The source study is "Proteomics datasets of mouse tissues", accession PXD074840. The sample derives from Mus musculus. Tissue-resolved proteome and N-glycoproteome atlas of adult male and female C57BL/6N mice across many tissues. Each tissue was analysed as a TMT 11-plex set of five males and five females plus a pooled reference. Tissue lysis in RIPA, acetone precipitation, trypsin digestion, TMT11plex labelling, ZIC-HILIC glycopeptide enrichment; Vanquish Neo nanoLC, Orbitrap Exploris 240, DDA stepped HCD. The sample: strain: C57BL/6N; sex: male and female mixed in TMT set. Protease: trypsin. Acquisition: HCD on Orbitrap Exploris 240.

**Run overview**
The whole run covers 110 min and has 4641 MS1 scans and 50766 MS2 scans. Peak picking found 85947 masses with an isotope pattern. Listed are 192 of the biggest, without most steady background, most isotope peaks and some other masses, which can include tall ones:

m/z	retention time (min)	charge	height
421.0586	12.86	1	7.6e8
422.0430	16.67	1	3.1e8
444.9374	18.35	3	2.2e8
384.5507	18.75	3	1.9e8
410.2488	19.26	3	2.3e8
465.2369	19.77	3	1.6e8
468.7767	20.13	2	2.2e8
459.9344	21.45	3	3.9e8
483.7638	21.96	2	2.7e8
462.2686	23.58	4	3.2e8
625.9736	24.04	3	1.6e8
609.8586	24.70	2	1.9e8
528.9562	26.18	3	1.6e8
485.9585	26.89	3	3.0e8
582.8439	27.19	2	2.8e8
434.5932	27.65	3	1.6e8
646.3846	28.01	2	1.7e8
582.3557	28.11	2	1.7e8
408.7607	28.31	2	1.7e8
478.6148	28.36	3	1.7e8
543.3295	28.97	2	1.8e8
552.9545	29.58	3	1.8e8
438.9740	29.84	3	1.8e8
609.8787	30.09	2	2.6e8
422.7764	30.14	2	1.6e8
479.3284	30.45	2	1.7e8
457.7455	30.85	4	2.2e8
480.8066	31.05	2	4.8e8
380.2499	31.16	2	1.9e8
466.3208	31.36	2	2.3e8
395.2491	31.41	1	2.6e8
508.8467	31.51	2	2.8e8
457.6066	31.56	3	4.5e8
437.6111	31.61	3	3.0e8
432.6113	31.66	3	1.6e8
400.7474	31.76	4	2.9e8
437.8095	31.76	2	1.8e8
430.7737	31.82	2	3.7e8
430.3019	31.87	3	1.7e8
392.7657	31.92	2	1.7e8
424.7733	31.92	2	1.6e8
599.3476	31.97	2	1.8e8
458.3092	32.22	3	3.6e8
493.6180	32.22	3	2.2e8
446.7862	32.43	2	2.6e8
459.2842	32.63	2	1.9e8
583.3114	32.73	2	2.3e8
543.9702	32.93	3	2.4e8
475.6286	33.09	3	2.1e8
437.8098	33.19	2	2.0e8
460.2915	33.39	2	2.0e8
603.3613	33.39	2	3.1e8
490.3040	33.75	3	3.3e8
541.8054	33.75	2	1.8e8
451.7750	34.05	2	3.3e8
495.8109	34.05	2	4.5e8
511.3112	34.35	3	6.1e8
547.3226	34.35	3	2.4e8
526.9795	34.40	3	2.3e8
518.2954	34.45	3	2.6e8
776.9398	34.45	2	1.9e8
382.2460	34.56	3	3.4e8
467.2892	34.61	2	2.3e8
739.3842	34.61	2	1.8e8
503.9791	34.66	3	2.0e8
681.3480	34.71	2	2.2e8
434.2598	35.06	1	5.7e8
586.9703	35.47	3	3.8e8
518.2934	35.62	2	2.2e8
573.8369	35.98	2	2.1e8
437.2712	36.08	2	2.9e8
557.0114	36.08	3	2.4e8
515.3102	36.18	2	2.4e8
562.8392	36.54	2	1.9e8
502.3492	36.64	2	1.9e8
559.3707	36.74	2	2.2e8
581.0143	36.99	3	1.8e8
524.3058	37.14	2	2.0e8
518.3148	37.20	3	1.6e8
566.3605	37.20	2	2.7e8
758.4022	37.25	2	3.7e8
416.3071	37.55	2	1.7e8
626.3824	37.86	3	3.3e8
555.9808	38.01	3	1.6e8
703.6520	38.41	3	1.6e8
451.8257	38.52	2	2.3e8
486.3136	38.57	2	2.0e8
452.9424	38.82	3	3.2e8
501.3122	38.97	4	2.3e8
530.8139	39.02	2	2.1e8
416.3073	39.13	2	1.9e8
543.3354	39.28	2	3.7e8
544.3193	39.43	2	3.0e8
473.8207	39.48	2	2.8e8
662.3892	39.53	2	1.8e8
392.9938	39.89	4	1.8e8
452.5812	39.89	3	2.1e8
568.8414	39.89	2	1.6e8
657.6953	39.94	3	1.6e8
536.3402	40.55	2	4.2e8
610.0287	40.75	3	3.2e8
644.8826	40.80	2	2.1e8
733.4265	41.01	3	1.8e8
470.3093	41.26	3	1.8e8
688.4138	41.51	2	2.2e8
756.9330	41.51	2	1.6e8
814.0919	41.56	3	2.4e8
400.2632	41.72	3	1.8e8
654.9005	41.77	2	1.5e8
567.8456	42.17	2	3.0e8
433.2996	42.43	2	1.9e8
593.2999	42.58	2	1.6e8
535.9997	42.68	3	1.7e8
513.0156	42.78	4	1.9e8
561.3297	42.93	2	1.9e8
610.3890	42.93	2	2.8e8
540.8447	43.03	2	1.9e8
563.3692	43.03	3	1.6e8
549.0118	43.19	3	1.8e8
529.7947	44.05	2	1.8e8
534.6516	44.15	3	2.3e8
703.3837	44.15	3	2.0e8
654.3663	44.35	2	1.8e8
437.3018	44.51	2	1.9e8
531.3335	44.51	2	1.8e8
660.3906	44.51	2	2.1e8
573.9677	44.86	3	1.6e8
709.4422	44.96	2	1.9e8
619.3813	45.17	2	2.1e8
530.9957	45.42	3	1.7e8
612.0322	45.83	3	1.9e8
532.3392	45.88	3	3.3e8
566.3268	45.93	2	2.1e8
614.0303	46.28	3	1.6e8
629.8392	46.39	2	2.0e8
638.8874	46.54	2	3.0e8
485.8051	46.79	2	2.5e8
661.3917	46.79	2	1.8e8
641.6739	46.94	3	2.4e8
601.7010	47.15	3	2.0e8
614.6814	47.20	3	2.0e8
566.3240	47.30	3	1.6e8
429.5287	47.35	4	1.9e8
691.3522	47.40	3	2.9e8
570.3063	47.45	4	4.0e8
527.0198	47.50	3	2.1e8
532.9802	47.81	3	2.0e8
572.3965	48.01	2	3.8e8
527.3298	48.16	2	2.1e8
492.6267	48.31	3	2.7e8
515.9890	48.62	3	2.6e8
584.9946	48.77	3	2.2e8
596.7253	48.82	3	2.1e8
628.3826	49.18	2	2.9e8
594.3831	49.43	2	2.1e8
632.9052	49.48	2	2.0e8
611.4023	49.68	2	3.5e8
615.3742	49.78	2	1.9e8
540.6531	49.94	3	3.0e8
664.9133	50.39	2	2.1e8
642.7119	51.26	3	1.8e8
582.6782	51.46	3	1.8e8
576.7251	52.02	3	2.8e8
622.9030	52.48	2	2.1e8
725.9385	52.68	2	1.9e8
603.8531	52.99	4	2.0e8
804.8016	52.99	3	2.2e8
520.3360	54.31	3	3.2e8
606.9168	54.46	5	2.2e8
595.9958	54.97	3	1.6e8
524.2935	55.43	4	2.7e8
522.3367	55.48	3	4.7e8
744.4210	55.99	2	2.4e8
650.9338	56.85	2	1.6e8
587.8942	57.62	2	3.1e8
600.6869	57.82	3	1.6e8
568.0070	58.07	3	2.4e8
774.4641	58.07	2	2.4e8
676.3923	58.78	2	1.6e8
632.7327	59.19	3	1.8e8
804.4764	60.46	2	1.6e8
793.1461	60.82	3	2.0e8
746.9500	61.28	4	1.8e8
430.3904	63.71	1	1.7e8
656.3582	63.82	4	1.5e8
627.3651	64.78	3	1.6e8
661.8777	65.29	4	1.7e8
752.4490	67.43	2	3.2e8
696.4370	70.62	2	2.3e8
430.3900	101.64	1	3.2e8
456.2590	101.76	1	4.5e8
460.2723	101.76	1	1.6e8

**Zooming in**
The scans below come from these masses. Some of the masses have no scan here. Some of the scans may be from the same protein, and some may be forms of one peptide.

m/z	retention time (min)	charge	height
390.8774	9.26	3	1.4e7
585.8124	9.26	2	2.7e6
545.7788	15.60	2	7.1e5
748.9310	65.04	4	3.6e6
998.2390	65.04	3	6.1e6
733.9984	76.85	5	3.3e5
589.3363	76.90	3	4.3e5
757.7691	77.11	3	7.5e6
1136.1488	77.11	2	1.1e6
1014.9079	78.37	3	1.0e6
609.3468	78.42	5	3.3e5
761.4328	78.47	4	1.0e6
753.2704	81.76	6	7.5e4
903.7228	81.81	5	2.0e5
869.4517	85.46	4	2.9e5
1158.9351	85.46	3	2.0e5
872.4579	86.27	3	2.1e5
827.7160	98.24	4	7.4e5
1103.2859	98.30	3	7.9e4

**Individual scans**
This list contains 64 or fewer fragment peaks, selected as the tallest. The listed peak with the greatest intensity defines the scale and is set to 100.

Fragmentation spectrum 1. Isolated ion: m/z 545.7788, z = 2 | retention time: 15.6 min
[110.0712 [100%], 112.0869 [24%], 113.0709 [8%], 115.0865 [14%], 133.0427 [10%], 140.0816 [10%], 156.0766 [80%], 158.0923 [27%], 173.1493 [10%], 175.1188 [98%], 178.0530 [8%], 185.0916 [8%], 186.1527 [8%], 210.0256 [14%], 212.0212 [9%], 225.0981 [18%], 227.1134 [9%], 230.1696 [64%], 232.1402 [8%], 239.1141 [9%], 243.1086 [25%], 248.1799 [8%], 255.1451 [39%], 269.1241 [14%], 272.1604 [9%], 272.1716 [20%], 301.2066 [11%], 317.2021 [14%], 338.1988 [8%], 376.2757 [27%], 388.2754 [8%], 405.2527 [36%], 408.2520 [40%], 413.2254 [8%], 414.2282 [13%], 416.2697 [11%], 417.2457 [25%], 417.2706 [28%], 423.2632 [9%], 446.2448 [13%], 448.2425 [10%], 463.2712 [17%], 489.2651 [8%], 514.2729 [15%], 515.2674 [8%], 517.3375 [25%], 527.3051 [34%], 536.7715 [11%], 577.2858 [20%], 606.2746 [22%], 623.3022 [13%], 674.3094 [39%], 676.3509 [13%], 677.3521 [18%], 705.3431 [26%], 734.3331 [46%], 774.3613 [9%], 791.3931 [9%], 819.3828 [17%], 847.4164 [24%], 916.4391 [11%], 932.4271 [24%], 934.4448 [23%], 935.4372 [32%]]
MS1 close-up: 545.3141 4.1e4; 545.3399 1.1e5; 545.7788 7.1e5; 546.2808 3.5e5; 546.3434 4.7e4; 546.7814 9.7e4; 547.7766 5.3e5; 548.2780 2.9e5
Assigned peaks: [(175.1188, "y1"), (272.1716, "y2"), (514.2729, "y4"), (774.3613, "y6"), (317.2021, "b1"), (448.2425, "b2"), (577.2858, "b3"), (705.3431, "b4"), (819.3828, "b5"), (916.4391, "b6"), (158.0923, "y1-NH3"), (255.1451, "y2-NH3"), (677.3521, "a4"), (791.3931, "a5"), (536.7715, "prec-H2O++"), (112.0869, "immonium R-NH3"), (230.1696, "whole tag")]
Rank 1: [TMT6plex]-SMEQNPR, probability 99%

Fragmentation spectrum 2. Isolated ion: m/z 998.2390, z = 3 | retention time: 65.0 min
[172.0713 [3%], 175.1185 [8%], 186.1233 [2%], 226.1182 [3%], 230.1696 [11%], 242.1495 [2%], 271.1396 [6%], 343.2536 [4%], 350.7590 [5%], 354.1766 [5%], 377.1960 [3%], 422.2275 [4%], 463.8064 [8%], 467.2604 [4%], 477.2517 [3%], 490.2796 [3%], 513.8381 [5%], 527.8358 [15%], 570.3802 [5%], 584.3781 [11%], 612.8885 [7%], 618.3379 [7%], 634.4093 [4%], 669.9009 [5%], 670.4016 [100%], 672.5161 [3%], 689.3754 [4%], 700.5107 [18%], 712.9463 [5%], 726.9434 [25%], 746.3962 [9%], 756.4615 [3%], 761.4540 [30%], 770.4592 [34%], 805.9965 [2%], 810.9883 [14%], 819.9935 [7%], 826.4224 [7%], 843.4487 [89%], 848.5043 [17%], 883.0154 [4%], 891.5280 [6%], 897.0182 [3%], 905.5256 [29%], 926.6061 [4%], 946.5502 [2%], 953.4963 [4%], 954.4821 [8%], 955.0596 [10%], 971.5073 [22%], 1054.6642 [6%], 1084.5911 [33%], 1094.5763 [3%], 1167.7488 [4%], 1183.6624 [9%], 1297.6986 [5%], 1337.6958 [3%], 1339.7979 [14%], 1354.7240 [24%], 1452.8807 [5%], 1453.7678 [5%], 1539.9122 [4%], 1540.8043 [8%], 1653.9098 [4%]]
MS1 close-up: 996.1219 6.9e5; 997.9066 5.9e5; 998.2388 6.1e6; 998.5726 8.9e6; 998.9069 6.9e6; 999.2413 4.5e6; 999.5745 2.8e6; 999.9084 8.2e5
Assigned peaks: [(175.1185, "y1"), (377.1960, "y3"), (490.2796, "y4"), (618.3379, "y6"), (689.3754, "y7"), (746.3962, "y8"), (843.4487, "y9"), (422.2275, "y9++"), (971.5073, "y10"), (1084.5911, "y11"), (1183.6624, "y12"), (1297.6986, "y13"), (1354.7240, "y14"), (1653.9098, "y17"), (343.2536, "b1"), (700.5107, "b2"), (350.7590, "b2++"), (926.6061, "b4"), (463.8064, "b4++"), (1054.6642, "b5"), (527.8358, "b5++"), (1167.7488, "b6"), (584.3781, "b6++"), (612.8885, "b7++"), (1339.7979, "b8"), (670.4016, "b8++"), (1452.8807, "b9"), (726.9434, "b9++"), (1539.9122, "b10"), (770.4592, "b10++"), (819.9935, "b11++"), (848.5043, "b12++"), (905.5256, "b13++"), (955.0596, "b14++"), (826.4224, "y9-NH3"), (954.4821, "y10-NH3"), (1337.6958, "y14-NH3"), (761.4540, "b10-H2O++"), (810.9883, "b11-H2O++"), (897.0182, "b13-NH3++"), (946.5502, "b14-NH3++"), (672.5161, "a2"), (172.0713, "GN internal"), (226.1182, "QP internal"), (242.1495, "QL internal"), (271.1396, "VGN internal"), (354.1766, "QPGA internal"), (467.2604, "PGAGAI internal"), (230.1696, "whole tag")]
Rank 1: [TMT6plex]-LK[TMT6plex]PEQLGDISVGNVLQPGAGAIMAR, probability 99%

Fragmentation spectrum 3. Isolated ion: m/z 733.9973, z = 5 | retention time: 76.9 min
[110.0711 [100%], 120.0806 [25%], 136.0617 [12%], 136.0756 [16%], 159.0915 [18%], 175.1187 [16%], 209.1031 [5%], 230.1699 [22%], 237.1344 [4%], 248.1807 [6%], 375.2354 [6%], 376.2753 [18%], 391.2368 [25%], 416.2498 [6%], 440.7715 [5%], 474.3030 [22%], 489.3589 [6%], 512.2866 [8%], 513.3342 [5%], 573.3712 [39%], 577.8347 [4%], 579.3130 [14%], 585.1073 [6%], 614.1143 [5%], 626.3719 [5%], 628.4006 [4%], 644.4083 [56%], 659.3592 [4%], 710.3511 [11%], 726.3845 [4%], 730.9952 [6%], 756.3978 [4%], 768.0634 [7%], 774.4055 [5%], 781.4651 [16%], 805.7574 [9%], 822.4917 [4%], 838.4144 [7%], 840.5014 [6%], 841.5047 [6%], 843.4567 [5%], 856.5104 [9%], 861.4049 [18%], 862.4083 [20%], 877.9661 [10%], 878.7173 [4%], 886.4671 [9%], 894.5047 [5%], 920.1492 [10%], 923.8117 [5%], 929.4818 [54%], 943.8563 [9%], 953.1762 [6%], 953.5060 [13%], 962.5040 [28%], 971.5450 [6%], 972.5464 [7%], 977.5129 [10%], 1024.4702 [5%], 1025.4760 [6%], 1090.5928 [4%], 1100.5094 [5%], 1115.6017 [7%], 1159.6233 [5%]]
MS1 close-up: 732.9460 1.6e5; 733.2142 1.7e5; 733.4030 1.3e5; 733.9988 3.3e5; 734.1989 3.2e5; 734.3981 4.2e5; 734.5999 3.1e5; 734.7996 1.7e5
Assigned peaks: [(175.1187, "y1"), (375.2354, "y3"), (474.3030, "y4"), (573.3712, "y5"), (644.4083, "y6"), (781.4651, "y7"), (391.2368, "y7++"), (440.7715, "y8++"), (894.5047, "y19+++"), (416.2498, "b1"), (579.3130, "b2"), (710.3511, "b3"), (838.4144, "b4"), (1100.5094, "b6"), (768.0634, "b12+++"), (805.7574, "b13+++"), (843.4567, "b14+++"), (886.4671, "b15+++"), (929.4818, "b16+++"), (962.5040, "b17+++"), (209.1031, "HA internal"), (237.1344, "VH internal"), (110.0711, "immonium H"), (120.0806, "immonium F"), (136.0756, "immonium Y"), (159.0915, "immonium W"), (230.1699, "whole tag")]
Rank 1: [TMT6plex]-WYMQFDDDEK[TMT6plex]QK[TMT6plex]LIEEVHAVVTVR, probability 99%

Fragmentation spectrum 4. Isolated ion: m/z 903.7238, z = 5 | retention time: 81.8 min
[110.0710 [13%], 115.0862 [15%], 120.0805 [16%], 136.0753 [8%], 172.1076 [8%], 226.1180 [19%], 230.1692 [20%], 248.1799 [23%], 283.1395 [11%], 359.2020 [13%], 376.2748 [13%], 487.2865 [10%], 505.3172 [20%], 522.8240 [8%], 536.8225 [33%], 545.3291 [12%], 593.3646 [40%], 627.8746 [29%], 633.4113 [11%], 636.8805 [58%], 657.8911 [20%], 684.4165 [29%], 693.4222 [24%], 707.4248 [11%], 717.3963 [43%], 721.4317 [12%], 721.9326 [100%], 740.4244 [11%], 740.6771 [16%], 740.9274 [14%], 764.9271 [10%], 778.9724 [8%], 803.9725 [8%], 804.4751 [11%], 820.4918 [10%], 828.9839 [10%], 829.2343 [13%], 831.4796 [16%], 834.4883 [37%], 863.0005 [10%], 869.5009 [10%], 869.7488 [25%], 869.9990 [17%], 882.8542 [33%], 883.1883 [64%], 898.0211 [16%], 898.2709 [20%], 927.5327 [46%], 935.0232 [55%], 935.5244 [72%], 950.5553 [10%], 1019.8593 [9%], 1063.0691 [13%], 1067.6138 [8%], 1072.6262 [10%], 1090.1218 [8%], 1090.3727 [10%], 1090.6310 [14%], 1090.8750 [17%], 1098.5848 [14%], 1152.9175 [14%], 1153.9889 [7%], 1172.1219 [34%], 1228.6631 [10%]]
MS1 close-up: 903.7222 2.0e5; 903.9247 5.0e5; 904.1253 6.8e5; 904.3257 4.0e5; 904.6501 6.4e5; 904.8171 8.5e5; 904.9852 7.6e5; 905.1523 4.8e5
Assigned peaks: [(376.2748, "y1"), (505.3172, "y2"), (717.3963, "y4"), (359.2020, "y4++"), (927.5327, "y6"), (882.8542, "y21+++"), (935.0232, "b15++"), (120.0805, "immonium F"), (136.0753, "immonium Y"), (230.1692, "whole tag"), (883.1883, "y21+++ isotope"), (935.5244, "b15++ isotope")]
Rank 1: [TMT6plex]-NVFIIGATNRPDIIDPAILRPGRLDQLIYIPLPDEK[TMT6plex], probability 60%

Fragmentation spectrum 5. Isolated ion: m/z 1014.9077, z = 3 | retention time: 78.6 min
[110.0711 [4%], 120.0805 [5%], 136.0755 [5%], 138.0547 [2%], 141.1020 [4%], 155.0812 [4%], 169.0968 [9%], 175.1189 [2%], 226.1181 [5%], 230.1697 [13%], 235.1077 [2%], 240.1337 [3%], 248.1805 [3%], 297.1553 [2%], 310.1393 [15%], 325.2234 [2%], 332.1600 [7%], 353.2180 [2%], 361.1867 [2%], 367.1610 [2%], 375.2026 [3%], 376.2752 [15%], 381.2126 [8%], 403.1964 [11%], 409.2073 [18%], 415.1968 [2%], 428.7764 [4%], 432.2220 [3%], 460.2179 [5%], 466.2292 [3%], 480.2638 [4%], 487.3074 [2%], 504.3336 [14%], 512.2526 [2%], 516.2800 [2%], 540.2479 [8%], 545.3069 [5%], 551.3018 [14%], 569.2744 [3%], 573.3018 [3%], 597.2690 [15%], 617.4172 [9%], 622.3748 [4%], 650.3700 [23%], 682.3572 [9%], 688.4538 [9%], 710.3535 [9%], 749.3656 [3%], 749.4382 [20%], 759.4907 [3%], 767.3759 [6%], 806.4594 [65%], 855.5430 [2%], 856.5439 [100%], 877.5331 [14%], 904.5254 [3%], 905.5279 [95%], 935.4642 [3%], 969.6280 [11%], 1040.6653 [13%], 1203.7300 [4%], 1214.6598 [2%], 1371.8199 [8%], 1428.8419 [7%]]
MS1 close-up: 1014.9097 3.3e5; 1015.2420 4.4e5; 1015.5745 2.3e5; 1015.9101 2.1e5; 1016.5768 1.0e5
Assigned peaks: [(376.2752, "y1"), (504.3336, "y2"), (617.4172, "y3"), (688.4538, "y4"), (759.4907, "y5"), (856.5439, "y6"), (428.7764, "y6++"), (969.6280, "y7"), (1040.6653, "y8"), (1203.7300, "y9"), (1371.8199, "y11"), (1428.8419, "y12"), (480.2638, "b2"), (551.3018, "b3"), (650.3700, "b4"), (749.4382, "b5"), (806.4594, "b6"), (905.5279, "b7"), (1214.6598, "b10"), (487.3074, "y2-NH3"), (622.3748, "a4"), (877.5331, "a7"), (141.1020, "PA-CO internal"), (155.0812, "GP internal"), (169.0968, "PA internal"), (226.1181, "GPA internal"), (235.1077, "YA internal"), (240.1337, "PAA internal"), (310.1393, "PPD internal"), (332.1600, "PAY internal"), (353.2180, "VGVP internal"), (403.1964, "PAYA internal"), (409.2073, "VPPD internal"), (516.2800, "PAYAI internal"), (540.2479, "PPDVM internal"), (597.2690, "PPDVMG internal"), (136.0755, "immonium Y"), (230.1697, "whole tag")]
Rank 1: [TMT6plex]-SYAVVGVPPDVMGIGPAYAIPAALQK[TMT6plex], probability 99%

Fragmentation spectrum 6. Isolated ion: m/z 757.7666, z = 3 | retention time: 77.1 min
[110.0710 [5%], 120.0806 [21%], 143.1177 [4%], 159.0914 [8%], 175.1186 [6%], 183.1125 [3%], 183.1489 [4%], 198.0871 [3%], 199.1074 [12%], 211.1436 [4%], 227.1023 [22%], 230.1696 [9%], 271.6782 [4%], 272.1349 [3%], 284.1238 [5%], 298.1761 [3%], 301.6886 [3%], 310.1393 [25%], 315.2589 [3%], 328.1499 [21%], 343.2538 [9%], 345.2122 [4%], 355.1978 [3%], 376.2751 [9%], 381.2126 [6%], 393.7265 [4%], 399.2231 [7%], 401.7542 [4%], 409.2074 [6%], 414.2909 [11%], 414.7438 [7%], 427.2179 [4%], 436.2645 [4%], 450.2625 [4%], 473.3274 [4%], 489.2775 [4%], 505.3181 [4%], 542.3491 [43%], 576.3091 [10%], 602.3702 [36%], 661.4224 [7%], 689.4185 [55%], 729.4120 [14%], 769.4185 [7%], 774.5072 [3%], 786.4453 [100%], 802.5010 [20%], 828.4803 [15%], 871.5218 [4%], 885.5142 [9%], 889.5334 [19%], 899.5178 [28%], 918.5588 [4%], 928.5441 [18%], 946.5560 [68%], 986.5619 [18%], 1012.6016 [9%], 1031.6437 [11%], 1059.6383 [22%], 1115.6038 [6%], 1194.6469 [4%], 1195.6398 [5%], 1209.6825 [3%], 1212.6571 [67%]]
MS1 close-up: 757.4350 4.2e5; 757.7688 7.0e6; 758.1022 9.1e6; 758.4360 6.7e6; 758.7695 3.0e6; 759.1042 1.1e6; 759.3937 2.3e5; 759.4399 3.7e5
Assigned peaks: [(175.1186, "y1"), (489.2775, "y4"), (576.3091, "y5"), (786.4453, "y7"), (393.7265, "y7++"), (885.5142, "y8"), (986.5619, "y9"), (1115.6038, "y10"), (1212.6571, "y11"), (343.2538, "b1"), (414.2909, "b2"), (542.3491, "b3"), (689.4185, "b4"), (802.5010, "b5"), (889.5334, "b6"), (946.5560, "b7"), (1059.6383, "b8"), (272.1349, "y2-NH3"), (769.4185, "y7-NH3"), (1194.6469, "y11-H2O"), (1195.6398, "y11-NH3"), (871.5218, "b6-H2O"), (928.5441, "b7-H2O"), (315.2589, "a1"), (661.4224, "a4"), (774.5072, "a5"), (918.5588, "a7"), (1031.6437, "a8"), (183.1489, "IP-CO internal"), (199.1074, "PE-CO internal"), (211.1436, "IP internal"), (227.1023, "PE internal"), (298.1761, "TVP internal"), (310.1393, "PET-H2O internal"), (328.1499, "PET internal"), (355.1978, "SGIP internal"), (399.2231, "PLST internal"), (427.2179, "PETV internal"), (120.0806, "immonium F"), (230.1696, "whole tag")]
Rank 1: [TMT6plex]-IAQFLSGIPETVPLSTVNR, probability 99%

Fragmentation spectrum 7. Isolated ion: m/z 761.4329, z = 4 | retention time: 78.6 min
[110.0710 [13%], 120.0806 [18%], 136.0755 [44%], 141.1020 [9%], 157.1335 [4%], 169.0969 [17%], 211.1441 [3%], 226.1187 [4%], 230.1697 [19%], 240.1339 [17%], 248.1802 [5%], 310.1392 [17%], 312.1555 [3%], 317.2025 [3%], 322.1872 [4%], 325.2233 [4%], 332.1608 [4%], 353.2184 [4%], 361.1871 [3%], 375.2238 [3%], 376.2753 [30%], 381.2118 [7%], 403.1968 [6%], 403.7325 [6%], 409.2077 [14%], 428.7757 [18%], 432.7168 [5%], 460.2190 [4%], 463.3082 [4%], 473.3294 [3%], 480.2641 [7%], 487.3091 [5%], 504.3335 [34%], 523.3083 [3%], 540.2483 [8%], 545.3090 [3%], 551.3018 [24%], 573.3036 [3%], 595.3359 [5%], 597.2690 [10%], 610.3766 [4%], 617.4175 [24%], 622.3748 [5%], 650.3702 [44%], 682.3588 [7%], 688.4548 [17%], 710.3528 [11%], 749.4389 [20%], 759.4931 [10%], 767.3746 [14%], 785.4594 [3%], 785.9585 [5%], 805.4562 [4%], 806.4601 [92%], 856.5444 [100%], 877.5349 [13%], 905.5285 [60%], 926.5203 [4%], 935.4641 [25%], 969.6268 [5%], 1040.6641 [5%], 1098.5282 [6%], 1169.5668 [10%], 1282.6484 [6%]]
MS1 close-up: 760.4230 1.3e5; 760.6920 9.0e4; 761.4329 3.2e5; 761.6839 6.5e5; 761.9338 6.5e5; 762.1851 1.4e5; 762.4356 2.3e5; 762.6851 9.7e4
The same neutral mass as scan 5, in a different charge state and at about the same time. The peaks in common include that scan's y2, y3, y4, y5, y6, y6++, y7 and y8.
Assigned peaks: [(376.2753, "y1"), (504.3335, "y2"), (617.4175, "y3"), (688.4548, "y4"), (759.4931, "y5"), (856.5444, "y6"), (428.7757, "y6++"), (969.6268, "y7"), (1040.6641, "y8"), (317.2025, "b1"), (480.2641, "b2"), (551.3018, "b3"), (650.3702, "b4"), (749.4389, "b5"), (806.4601, "b6"), (905.5285, "b7"), (487.3091, "y2-NH3"), (523.3083, "a3"), (622.3748, "a4"), (877.5349, "a7"), (141.1020, "PA-CO internal"), (169.0969, "PA internal"), (211.1441, "IP internal"), (226.1187, "GPA internal"), (240.1339, "PAA internal"), (310.1392, "PPD internal"), (312.1555, "PDV internal"), (332.1608, "PAY internal"), (353.2184, "VGVP internal"), (403.1968, "PAYA internal"), (409.2077, "VPPD internal"), (540.2483, "PPDVM internal"), (597.2690, "PPDVMG internal"), (136.0755, "immonium Y"), (230.1697, "whole tag")]
Rank 1: [TMT6plex]-SYAVVGVPPDVMGIGPAYAIPAALQK[TMT6plex], probability 99%

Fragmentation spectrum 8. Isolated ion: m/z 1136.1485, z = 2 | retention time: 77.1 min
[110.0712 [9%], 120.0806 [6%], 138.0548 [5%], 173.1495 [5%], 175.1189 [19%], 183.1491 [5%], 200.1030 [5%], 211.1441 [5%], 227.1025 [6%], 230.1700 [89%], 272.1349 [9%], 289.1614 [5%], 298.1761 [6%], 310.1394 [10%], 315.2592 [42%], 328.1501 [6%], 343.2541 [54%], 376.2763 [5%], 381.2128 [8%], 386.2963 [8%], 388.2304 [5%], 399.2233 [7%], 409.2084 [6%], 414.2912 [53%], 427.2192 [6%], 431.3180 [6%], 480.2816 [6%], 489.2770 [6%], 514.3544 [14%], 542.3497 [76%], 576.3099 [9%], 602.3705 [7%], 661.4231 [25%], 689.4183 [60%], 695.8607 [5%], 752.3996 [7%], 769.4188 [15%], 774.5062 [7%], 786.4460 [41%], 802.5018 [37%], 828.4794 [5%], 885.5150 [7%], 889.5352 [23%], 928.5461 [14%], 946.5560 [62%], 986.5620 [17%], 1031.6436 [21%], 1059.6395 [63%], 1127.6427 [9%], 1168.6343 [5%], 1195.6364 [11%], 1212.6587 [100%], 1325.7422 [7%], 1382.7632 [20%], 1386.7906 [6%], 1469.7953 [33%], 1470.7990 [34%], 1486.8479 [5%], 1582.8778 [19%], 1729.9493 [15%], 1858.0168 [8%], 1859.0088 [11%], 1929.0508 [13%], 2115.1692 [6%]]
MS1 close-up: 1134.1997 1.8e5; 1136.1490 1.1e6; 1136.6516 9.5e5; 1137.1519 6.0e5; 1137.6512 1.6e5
The same neutral mass as scan 6, at another charge and at about the same time. The peaks in common include that scan's b8, y1, y4, y5, y7, y8, y9 and y11.
Assigned peaks: [(175.1189, "y1"), (289.1614, "y2"), (388.2304, "y3"), (489.2770, "y4"), (576.3099, "y5"), (786.4460, "y7"), (885.5150, "y8"), (986.5620, "y9"), (1212.6587, "y11"), (1325.7422, "y12"), (1382.7632, "y13"), (1469.7953, "y14"), (1729.9493, "y16"), (1858.0168, "y17"), (1929.0508, "y18"), (343.2541, "b1"), (414.2912, "b2"), (542.3497, "b3"), (689.4183, "b4"), (802.5018, "b5"), (889.5352, "b6"), (946.5560, "b7"), (1059.6395, "b8"), (1386.7906, "b11"), (272.1349, "y2-NH3"), (769.4188, "y7-NH3"), (1195.6364, "y11-NH3"), (928.5461, "b7-H2O"), (315.2592, "a1"), (386.2963, "a2"), (514.3544, "a3"), (661.4231, "a4"), (774.5062, "a5"), (1031.6436, "a8"), (1127.6427, "prec-NH3++"), (183.1491, "IP-CO internal"), (200.1030, "AQ internal"), (211.1441, "IP internal"), (227.1025, "PE internal"), (298.1761, "TVP internal"), (310.1394, "PET-H2O internal"), (328.1501, "PET internal"), (399.2233, "PLST internal"), (427.2192, "PETV internal"), (120.0806, "immonium F"), (230.1700, "whole tag"), (1470.7990, "y14 isotope"), (1859.0088, "y17 isotope")]
Rank 1: [TMT6plex]-IAQFLSGIPETVPLSTVNR, probability 99%

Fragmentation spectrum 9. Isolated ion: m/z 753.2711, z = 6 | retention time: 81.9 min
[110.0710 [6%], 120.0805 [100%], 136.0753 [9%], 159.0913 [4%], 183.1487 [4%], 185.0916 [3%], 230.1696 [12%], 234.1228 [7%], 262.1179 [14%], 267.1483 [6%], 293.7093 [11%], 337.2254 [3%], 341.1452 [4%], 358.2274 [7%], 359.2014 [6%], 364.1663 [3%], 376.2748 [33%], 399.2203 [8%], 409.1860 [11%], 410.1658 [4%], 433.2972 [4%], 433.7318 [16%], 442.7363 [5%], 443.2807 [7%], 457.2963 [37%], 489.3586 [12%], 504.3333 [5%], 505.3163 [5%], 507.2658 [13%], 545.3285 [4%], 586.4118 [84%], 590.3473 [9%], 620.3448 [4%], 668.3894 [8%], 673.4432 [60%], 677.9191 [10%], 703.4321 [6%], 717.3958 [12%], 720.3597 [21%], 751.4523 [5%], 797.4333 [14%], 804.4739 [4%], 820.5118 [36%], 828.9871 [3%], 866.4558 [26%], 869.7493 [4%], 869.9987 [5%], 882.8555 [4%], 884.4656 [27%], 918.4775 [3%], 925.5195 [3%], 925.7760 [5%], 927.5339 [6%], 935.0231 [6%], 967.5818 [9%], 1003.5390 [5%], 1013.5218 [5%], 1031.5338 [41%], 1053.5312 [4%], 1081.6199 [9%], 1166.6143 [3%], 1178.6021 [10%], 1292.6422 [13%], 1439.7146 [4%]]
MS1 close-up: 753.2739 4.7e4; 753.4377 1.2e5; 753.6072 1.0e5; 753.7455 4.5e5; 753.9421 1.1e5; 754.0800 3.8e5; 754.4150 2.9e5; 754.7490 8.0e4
Assigned peaks: [(376.2748, "y1"), (505.3163, "y2"), (620.3448, "y3"), (717.3958, "y4"), (359.2014, "y4++"), (927.5339, "y6"), (882.8555, "y21+++"), (443.2807, "b2"), (590.3473, "b3"), (703.4321, "b4"), (935.0231, "b15++"), (120.0805, "immonium F"), (136.0753, "immonium Y"), (230.1696, "whole tag")]
Rank 1: [TMT6plex]-NVFIIGATNRPDIIDPAILRPGRLDQLIYIPLPDEK[TMT6plex], probability 90%
Likely also present: [TMT6plex]-QVPNESFFNFFSPLK[TMT6plex] [z=3] - b2 457.2963, y2 489.3586, y3 586.4118, b4 668.3894, y4 673.4432, b5 797.4333, y5 820.5118, b6 884.4656, y6 967.5818, b7 1031.5338, y7 1081.6199, b8 1178.6021, b9 1292.6422, b10 1439.7146

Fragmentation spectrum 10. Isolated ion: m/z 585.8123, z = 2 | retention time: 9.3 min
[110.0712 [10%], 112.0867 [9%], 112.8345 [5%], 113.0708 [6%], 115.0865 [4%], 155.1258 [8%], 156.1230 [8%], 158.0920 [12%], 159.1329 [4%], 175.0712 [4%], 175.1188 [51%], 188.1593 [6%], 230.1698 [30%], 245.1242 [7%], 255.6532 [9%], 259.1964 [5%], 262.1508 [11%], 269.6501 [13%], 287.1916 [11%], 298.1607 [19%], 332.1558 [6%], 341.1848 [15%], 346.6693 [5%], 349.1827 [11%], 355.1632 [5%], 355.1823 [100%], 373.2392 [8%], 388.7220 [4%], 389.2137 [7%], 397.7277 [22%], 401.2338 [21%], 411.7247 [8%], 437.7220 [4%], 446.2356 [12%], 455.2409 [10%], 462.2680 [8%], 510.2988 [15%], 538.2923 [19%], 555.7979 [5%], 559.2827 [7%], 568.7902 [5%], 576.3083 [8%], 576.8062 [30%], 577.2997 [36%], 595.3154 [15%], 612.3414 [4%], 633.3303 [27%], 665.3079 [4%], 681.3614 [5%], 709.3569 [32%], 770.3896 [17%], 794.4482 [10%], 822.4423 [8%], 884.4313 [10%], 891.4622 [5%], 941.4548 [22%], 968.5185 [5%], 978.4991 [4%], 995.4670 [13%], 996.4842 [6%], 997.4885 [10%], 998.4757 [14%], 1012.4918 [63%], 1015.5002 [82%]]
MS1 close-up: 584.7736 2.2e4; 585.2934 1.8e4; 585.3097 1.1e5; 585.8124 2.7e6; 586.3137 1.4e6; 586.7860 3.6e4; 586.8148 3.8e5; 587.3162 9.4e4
Assigned peaks: [(175.1188, "y1"), (262.1508, "y2"), (349.1827, "y3"), (462.2680, "y4"), (576.3083, "y5"), (633.3303, "y6"), (770.3896, "y7"), (884.4313, "y8"), (287.1916, "b1"), (401.2338, "b2"), (538.2923, "b3"), (595.3154, "b4"), (298.1607, "b4++"), (709.3569, "b5"), (355.1823, "b5++"), (822.4423, "b6"), (411.7247, "b6++"), (455.2409, "b7++"), (158.0920, "y1-NH3"), (245.1242, "y2-NH3"), (332.1558, "y3-NH3"), (559.2827, "y5-NH3"), (346.6693, "b5-NH3++"), (891.4622, "b7-H2O"), (446.2356, "b7-H2O++"), (978.4991, "b8-H2O"), (259.1964, "a1"), (373.2392, "a2"), (510.2988, "a3"), (681.3614, "a5"), (794.4482, "a6"), (576.8062, "prec-H2O++"), (577.2997, "prec-NH3++"), (175.0712, "SS internal"), (110.0712, "immonium H"), (112.0867, "immonium R-NH3"), (230.1698, "whole tag")]
Rank 1: [TMT6plex]-GNHGNISSR, probability 99%

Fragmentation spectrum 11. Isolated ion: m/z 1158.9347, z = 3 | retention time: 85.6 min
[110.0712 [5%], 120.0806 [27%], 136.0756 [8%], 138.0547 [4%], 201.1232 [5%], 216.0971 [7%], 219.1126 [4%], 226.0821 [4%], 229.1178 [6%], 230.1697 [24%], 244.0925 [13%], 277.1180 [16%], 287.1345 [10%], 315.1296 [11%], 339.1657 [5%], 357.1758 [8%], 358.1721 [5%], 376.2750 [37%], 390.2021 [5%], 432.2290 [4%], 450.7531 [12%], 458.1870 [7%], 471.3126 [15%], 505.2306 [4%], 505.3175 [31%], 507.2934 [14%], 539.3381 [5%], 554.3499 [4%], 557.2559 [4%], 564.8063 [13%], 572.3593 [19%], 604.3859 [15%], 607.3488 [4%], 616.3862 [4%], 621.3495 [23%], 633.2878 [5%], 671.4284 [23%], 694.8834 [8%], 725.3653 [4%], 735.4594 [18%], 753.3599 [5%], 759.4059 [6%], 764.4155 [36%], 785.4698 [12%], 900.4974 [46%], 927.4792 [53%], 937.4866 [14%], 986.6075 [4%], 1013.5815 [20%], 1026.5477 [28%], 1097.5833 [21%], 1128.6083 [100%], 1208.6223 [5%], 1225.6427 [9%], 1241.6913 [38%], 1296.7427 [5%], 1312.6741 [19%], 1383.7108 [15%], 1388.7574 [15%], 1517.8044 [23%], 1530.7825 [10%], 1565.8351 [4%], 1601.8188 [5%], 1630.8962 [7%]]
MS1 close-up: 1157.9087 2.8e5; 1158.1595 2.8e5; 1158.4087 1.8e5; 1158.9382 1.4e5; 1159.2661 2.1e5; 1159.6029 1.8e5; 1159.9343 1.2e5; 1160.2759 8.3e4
Assigned peaks: [(376.2750, "y1"), (505.3175, "y2"), (604.3859, "y3"), (764.4155, "y4"), (927.4792, "y5"), (1026.5477, "y6"), (1097.5833, "y7"), (1225.6427, "y8"), (1312.6741, "y9"), (1383.7108, "y10"), (1530.7825, "y11"), (1601.8188, "y12"), (471.3126, "b3"), (572.3593, "b4"), (671.4284, "b5"), (785.4698, "b6"), (900.4974, "b7"), (1013.5815, "b8"), (1128.6083, "b9"), (1241.6913, "b10"), (1388.7574, "b11"), (1517.8044, "b12"), (1630.8962, "b13"), (1208.6223, "y8-NH3"), (554.3499, "b4-H2O"), (201.1232, "TV internal"), (216.0971, "SQ internal"), (219.1126, "AF internal"), (226.0821, "NE-H2O internal"), (229.1178, "DI internal"), (244.0925, "NE internal"), (277.1180, "FE internal"), (287.1345, "ASQ internal"), (315.1296, "NEA internal"), (339.1657, "EIN-H2O internal"), (357.1758, "EIN internal"), (358.1721, "ASQA internal"), (390.2021, "IFE internal"), (458.1870, "NDID internal"), (505.2306, "DIFE internal"), (120.0806, "immonium F"), (136.0756, "immonium Y"), (230.1697, "whole tag")]
Rank 1: [TMT6plex]-AGLTVNDIDIFEINEAFASQAVYC[Carbamidomethyl]VEK[TMT6plex], probability 99%

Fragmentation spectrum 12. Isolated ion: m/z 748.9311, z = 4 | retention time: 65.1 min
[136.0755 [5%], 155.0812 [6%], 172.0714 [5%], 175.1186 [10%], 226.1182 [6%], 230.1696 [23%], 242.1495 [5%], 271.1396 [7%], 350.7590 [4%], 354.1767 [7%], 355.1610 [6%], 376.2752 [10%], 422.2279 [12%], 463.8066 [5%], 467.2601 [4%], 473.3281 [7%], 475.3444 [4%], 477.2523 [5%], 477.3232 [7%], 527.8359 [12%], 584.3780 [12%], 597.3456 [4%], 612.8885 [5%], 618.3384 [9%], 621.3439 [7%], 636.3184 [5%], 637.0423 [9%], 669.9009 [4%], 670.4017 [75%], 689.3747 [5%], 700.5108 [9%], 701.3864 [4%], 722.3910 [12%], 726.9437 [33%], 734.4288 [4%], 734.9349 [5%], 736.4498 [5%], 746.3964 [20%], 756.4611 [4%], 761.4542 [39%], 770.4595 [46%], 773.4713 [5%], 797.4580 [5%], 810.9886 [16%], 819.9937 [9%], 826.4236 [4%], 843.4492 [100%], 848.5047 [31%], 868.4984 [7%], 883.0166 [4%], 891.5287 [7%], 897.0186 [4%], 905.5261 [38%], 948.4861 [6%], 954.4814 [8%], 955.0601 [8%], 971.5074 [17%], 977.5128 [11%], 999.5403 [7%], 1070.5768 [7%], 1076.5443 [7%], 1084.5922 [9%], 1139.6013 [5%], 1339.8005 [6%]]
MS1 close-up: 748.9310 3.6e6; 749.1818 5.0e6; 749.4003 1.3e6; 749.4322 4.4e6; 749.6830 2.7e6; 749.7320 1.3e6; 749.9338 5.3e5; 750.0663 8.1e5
The same neutral mass as scan 2, in a different charge state and at about the same time. Recurring here: scan 2's y1, y6, y7, y8, y9, y9++, y10 and y11.
Assigned peaks: [(175.1186, "y1"), (618.3384, "y6"), (689.3747, "y7"), (746.3964, "y8"), (843.4492, "y9"), (422.2279, "y9++"), (971.5074, "y10"), (1084.5922, "y11"), (700.5108, "b2"), (350.7590, "b2++"), (463.8066, "b4++"), (527.8359, "b5++"), (584.3780, "b6++"), (612.8885, "b7++"), (1339.8005, "b8"), (670.4017, "b8++"), (726.9437, "b9++"), (770.4595, "b10++"), (819.9937, "b11++"), (848.5047, "b12++"), (905.5261, "b13++"), (955.0601, "b14++"), (826.4236, "y9-NH3"), (954.4814, "y10-NH3"), (761.4542, "b10-H2O++"), (810.9886, "b11-H2O++"), (897.0186, "b13-NH3++"), (155.0812, "PG internal"), (172.0714, "GN internal"), (226.1182, "QP internal"), (242.1495, "QL internal"), (271.1396, "VGN internal"), (354.1767, "QPGA internal"), (355.1610, "PEQ internal"), (467.2601, "PGAGAI internal"), (230.1696, "whole tag")]
Rank 1: [TMT6plex]-LK[TMT6plex]PEQLGDISVGNVLQPGAGAIMAR, probability 99%

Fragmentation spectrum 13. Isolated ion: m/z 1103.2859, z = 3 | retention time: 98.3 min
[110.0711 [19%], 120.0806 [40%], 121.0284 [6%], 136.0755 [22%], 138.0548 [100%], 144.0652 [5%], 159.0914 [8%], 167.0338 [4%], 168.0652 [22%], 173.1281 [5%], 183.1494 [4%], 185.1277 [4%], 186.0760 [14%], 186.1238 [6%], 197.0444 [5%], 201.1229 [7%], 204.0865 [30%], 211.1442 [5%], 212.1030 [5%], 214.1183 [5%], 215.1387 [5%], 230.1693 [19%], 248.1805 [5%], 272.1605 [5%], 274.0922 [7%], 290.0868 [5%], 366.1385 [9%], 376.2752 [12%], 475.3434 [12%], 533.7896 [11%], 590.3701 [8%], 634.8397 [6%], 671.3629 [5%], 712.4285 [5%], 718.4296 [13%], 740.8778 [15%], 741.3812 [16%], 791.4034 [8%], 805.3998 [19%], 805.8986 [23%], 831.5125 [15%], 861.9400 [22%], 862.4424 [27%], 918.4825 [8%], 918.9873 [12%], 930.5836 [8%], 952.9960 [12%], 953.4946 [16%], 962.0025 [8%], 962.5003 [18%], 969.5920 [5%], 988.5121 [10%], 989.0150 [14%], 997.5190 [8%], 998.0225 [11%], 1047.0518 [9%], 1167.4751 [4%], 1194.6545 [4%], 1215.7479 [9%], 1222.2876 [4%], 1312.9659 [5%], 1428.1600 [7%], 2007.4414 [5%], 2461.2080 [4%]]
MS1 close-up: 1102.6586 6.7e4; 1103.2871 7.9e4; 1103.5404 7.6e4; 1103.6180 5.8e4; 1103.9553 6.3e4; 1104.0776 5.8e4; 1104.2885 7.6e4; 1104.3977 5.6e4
Assigned peaks: [(376.2752, "y1"), (475.3434, "y2"), (590.3701, "y3"), (718.4296, "y4"), (831.5125, "y5"), (930.5836, "y6"), (1215.7479, "y9"), (533.7896, "b5++"), (634.8397, "b7++"), (740.8778, "b9++"), (805.3998, "b10++"), (861.9400, "b11++"), (918.4825, "b12++"), (962.0025, "b13++"), (997.5190, "b14++"), (1047.0518, "b15++"), (952.9960, "b13-H2O++"), (953.4946, "b13-NH3++"), (988.5121, "b14-H2O++"), (272.1605, "LSA internal"), (120.0806, "immonium F"), (230.1693, "whole tag"), (741.3812, "b9++ isotope"), (805.8986, "b10++ isotope"), (862.4424, "b11++ isotope"), (918.9873, "b12++ isotope"), (962.5003, "b13++ isotope"), (989.0150, "b14-H2O++ isotope"), (998.0225, "b14++ isotope")]
Rank 1: [TMT6plex]-GC[Carbamidomethyl]FK[TMT6plex]DTTPDELLSAVLTAVLQDVK[TMT6plex], probability 99%

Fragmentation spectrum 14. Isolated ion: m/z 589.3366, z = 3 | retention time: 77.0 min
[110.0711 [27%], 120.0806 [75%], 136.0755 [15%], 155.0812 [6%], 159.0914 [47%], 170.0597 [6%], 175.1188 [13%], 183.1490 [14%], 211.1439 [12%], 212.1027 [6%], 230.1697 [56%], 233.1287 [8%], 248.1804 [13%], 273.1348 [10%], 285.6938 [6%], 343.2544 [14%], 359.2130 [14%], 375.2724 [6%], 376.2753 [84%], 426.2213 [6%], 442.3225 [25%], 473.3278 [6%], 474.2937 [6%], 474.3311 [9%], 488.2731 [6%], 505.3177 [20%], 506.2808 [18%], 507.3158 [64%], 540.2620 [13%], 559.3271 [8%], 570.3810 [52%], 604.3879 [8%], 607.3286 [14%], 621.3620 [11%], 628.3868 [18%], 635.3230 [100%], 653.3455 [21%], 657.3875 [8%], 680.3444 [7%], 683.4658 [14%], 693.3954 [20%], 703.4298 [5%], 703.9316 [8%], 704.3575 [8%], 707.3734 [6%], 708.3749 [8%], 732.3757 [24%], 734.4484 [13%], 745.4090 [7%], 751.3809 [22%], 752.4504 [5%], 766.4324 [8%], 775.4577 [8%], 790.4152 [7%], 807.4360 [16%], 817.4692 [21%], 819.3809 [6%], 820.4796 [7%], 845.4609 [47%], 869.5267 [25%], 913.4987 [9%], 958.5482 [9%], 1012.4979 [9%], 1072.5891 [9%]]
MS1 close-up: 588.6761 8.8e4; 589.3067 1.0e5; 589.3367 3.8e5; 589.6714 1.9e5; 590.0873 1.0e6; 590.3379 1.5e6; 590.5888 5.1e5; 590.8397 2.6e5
Assigned peaks: [(175.1188, "y1"), (426.2213, "y3"), (540.2620, "y4"), (653.3455, "y5"), (766.4324, "y6"), (1012.4979, "y8"), (343.2544, "b1"), (442.3225, "b2"), (570.3810, "b3"), (683.4658, "b4"), (869.5267, "b6"), (110.0711, "immonium H"), (230.1697, "whole tag")]
Rank 1: [TMT6plex]-LVQLADMLLNHNR, probability 99%
Likely also present: [TMT6plex]-EFEPLLNWMK[TMT6plex] [z=3] - y1 376.2753, b2 506.2808, y2 507.3158, b3 635.3230, y3 693.3954, b4 732.3757, y4 807.4360, b5 845.4609, b6 958.5482, b7 1072.5891

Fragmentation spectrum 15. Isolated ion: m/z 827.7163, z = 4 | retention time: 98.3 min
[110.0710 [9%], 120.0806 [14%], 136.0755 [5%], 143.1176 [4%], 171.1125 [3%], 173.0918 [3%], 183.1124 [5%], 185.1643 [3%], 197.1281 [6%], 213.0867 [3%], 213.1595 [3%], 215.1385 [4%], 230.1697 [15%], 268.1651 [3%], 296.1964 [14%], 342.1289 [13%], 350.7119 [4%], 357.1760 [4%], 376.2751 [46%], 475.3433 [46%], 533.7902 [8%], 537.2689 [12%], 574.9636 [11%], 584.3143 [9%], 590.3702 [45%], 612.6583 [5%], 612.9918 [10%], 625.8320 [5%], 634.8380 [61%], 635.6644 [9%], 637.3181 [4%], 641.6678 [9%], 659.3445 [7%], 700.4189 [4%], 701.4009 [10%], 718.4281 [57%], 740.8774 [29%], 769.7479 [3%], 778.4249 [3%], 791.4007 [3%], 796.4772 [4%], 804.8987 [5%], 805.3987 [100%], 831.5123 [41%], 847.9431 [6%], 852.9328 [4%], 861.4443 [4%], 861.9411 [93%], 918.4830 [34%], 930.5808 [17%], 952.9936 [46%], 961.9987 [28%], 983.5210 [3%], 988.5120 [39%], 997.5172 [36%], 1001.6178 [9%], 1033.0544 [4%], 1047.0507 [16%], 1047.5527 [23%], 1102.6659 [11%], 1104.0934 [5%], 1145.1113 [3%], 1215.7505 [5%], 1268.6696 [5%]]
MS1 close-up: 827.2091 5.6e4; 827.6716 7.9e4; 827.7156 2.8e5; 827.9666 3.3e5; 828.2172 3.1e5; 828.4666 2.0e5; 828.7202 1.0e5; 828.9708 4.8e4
The same neutral mass as scan 13, at another charge and at about the same time. Recurring here: scan 13's b15++, y1, y2, y3, y4, y5, y6 and y9.
Assigned peaks: [(376.2751, "y1"), (475.3433, "y2"), (590.3702, "y3"), (718.4281, "y4"), (831.5123, "y5"), (930.5808, "y6"), (1001.6178, "y7"), (1102.6659, "y8"), (1215.7505, "y9"), (533.7902, "b5++"), (584.3143, "b6++"), (1268.6696, "b7"), (634.8380, "b7++"), (740.8774, "b9++"), (805.3987, "b10++"), (861.9411, "b11++"), (918.4830, "b12++"), (961.9987, "b13++"), (997.5172, "b14++"), (1047.0507, "b15++"), (700.4189, "y4-H2O"), (701.4009, "y4-NH3"), (350.7119, "y4-H2O++"), (625.8320, "b7-H2O++"), (852.9328, "b11-H2O++"), (952.9936, "b13-H2O++"), (988.5120, "b14-H2O++"), (1145.1113, "b17-H2O++"), (143.1176, "AV-CO internal"), (171.1125, "AV internal"), (173.0918, "TA internal"), (185.1643, "VL-CO internal"), (197.1281, "LT-H2O internal"), (213.0867, "PD internal"), (213.1595, "VL internal"), (215.1385, "LT internal"), (342.1289, "PDE internal"), (357.1760, "LQD internal"), (120.0806, "immonium F"), (230.1697, "whole tag"), (1047.5527, "b15++ isotope")]
Rank 1: [TMT6plex]-GC[Carbamidomethyl]FK[TMT6plex]DTTPDELLSAVLTAVLQDVK[TMT6plex], probability 99%

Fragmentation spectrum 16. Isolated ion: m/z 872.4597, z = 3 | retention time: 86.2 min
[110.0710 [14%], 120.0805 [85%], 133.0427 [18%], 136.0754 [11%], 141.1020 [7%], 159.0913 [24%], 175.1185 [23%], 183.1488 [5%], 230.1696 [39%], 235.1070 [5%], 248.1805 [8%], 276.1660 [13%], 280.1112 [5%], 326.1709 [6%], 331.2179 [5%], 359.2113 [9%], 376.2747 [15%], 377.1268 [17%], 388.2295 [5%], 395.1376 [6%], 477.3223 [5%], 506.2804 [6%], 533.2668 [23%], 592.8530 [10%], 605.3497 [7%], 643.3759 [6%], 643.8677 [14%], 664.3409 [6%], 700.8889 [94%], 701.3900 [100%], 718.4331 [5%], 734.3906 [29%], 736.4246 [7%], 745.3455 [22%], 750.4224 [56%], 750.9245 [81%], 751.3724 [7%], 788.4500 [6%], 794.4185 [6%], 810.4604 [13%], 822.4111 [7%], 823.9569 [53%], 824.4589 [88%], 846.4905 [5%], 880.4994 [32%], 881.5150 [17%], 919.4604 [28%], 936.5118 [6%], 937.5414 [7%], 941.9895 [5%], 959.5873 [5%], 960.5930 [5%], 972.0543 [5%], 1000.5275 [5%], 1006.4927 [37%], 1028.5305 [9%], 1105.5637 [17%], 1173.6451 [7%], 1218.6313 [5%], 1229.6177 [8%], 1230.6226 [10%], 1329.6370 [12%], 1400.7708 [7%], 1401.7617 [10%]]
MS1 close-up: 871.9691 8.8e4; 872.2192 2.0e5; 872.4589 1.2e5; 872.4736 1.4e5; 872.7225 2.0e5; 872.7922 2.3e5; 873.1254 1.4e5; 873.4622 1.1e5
Assigned peaks: [(175.1185, "y1"), (276.1660, "y2"), (533.2668, "y4"), (745.3455, "y6"), (1173.6451, "y8"), (643.8677, "y9++"), (1401.7617, "y10"), (794.4185, "y11++"), (359.2113, "b1"), (506.2804, "b2"), (734.3906, "b4"), (1028.5305, "b6"), (1329.6370, "b8"), (331.2179, "a1"), (1000.5275, "a6"), (120.0805, "immonium F"), (159.0913, "immonium W"), (230.1696, "whole tag")]
Rank 1: [TMT6plex]-EFLDFFWDIAK[TMT6plex]PDQETR, probability 99%
Likely also present: [TMT6plex]-LRPLSYPQTDVFLIC[Carbamidomethyl]FSLVSPASFENVR [z=4] - y3 388.2295, y5 664.3409, y6 751.3724, y7 822.4111, y8 919.4604, b6 959.5873, y9 1006.4927, y10 1105.5637, b10 1400.7708

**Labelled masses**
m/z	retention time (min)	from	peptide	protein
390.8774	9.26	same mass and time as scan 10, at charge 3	[TMT6plex]-GNHGNISSR	Acaa1b
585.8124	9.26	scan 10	[TMT6plex]-GNHGNISSR	Acaa1b
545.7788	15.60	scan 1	[TMT6plex]-SMEQNPR	Mybbp1a
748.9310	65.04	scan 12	[TMT6plex]-LK[TMT6plex]PEQLGDISVGNVLQPGAGAIMAR	Acaa1b
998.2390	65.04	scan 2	[TMT6plex]-LK[TMT6plex]PEQLGDISVGNVLQPGAGAIMAR	Acaa1b
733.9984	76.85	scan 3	[TMT6plex]-WYMQFDDDEK[TMT6plex]QK[TMT6plex]LIEEVHAVVTVR	Ap2s1
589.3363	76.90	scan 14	[TMT6plex]-LVQLADMLLNHNR	Mybbp1a
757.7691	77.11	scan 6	[TMT6plex]-IAQFLSGIPETVPLSTVNR	Acaa1b (or a close relative)
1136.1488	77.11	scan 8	[TMT6plex]-IAQFLSGIPETVPLSTVNR	Acaa1b (or a close relative)
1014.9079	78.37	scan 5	[TMT6plex]-SYAVVGVPPDVMGIGPAYAIPAALQK[TMT6plex]	Acaa1b (or a close relative)
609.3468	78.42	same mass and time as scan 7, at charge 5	[TMT6plex]-SYAVVGVPPDVMGIGPAYAIPAALQK[TMT6plex]	Acaa1b (or a close relative)
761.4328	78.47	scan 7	[TMT6plex]-SYAVVGVPPDVMGIGPAYAIPAALQK[TMT6plex]	Acaa1b (or a close relative)
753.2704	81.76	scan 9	[TMT6plex]-NVFIIGATNRPDIIDPAILRPGRLDQLIYIPLPDEK[TMT6plex]	Vcp
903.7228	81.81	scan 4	[TMT6plex]-NVFIIGATNRPDIIDPAILRPGRLDQLIYIPLPDEK[TMT6plex] (uncertain)	Vcp, if the peptide is right
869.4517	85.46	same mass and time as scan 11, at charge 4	[TMT6plex]-AGLTVNDIDIFEINEAFASQAVYC[Carbamidomethyl]VEK[TMT6plex]	Acaa1b (or a close relative)
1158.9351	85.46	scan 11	[TMT6plex]-AGLTVNDIDIFEINEAFASQAVYC[Carbamidomethyl]VEK[TMT6plex]	Acaa1b (or a close relative)
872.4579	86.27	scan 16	[TMT6plex]-EFLDFFWDIAK[TMT6plex]PDQETR	Mybbp1a
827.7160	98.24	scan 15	[TMT6plex]-GC[Carbamidomethyl]FK[TMT6plex]DTTPDELLSAVLTAVLQDVK[TMT6plex]	Acaa1b
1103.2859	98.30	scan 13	[TMT6plex]-GC[Carbamidomethyl]FK[TMT6plex]DTTPDELLSAVLTAVLQDVK[TMT6plex]	Acaa1b

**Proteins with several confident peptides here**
- Scans 1, 14 and 16: 3 peptides of Myb-binding protein 1A (Mybbp1a, Q7TPV4). These scans cover residues 32-48, 543-555 and 625-631 of its 1344 residues.
- Scans 2, 5, 6, 7, 8, 10, 11, 12, 13 and 15: 6 peptides of 3-ketoacyl-CoA thiolase B, peroxisomal (Acaa1b, Q8VCH0). These scans cover residues 54-121, 159-167 and 306-358 of its 424 residues. 3 of the peptides could also come from a close relative.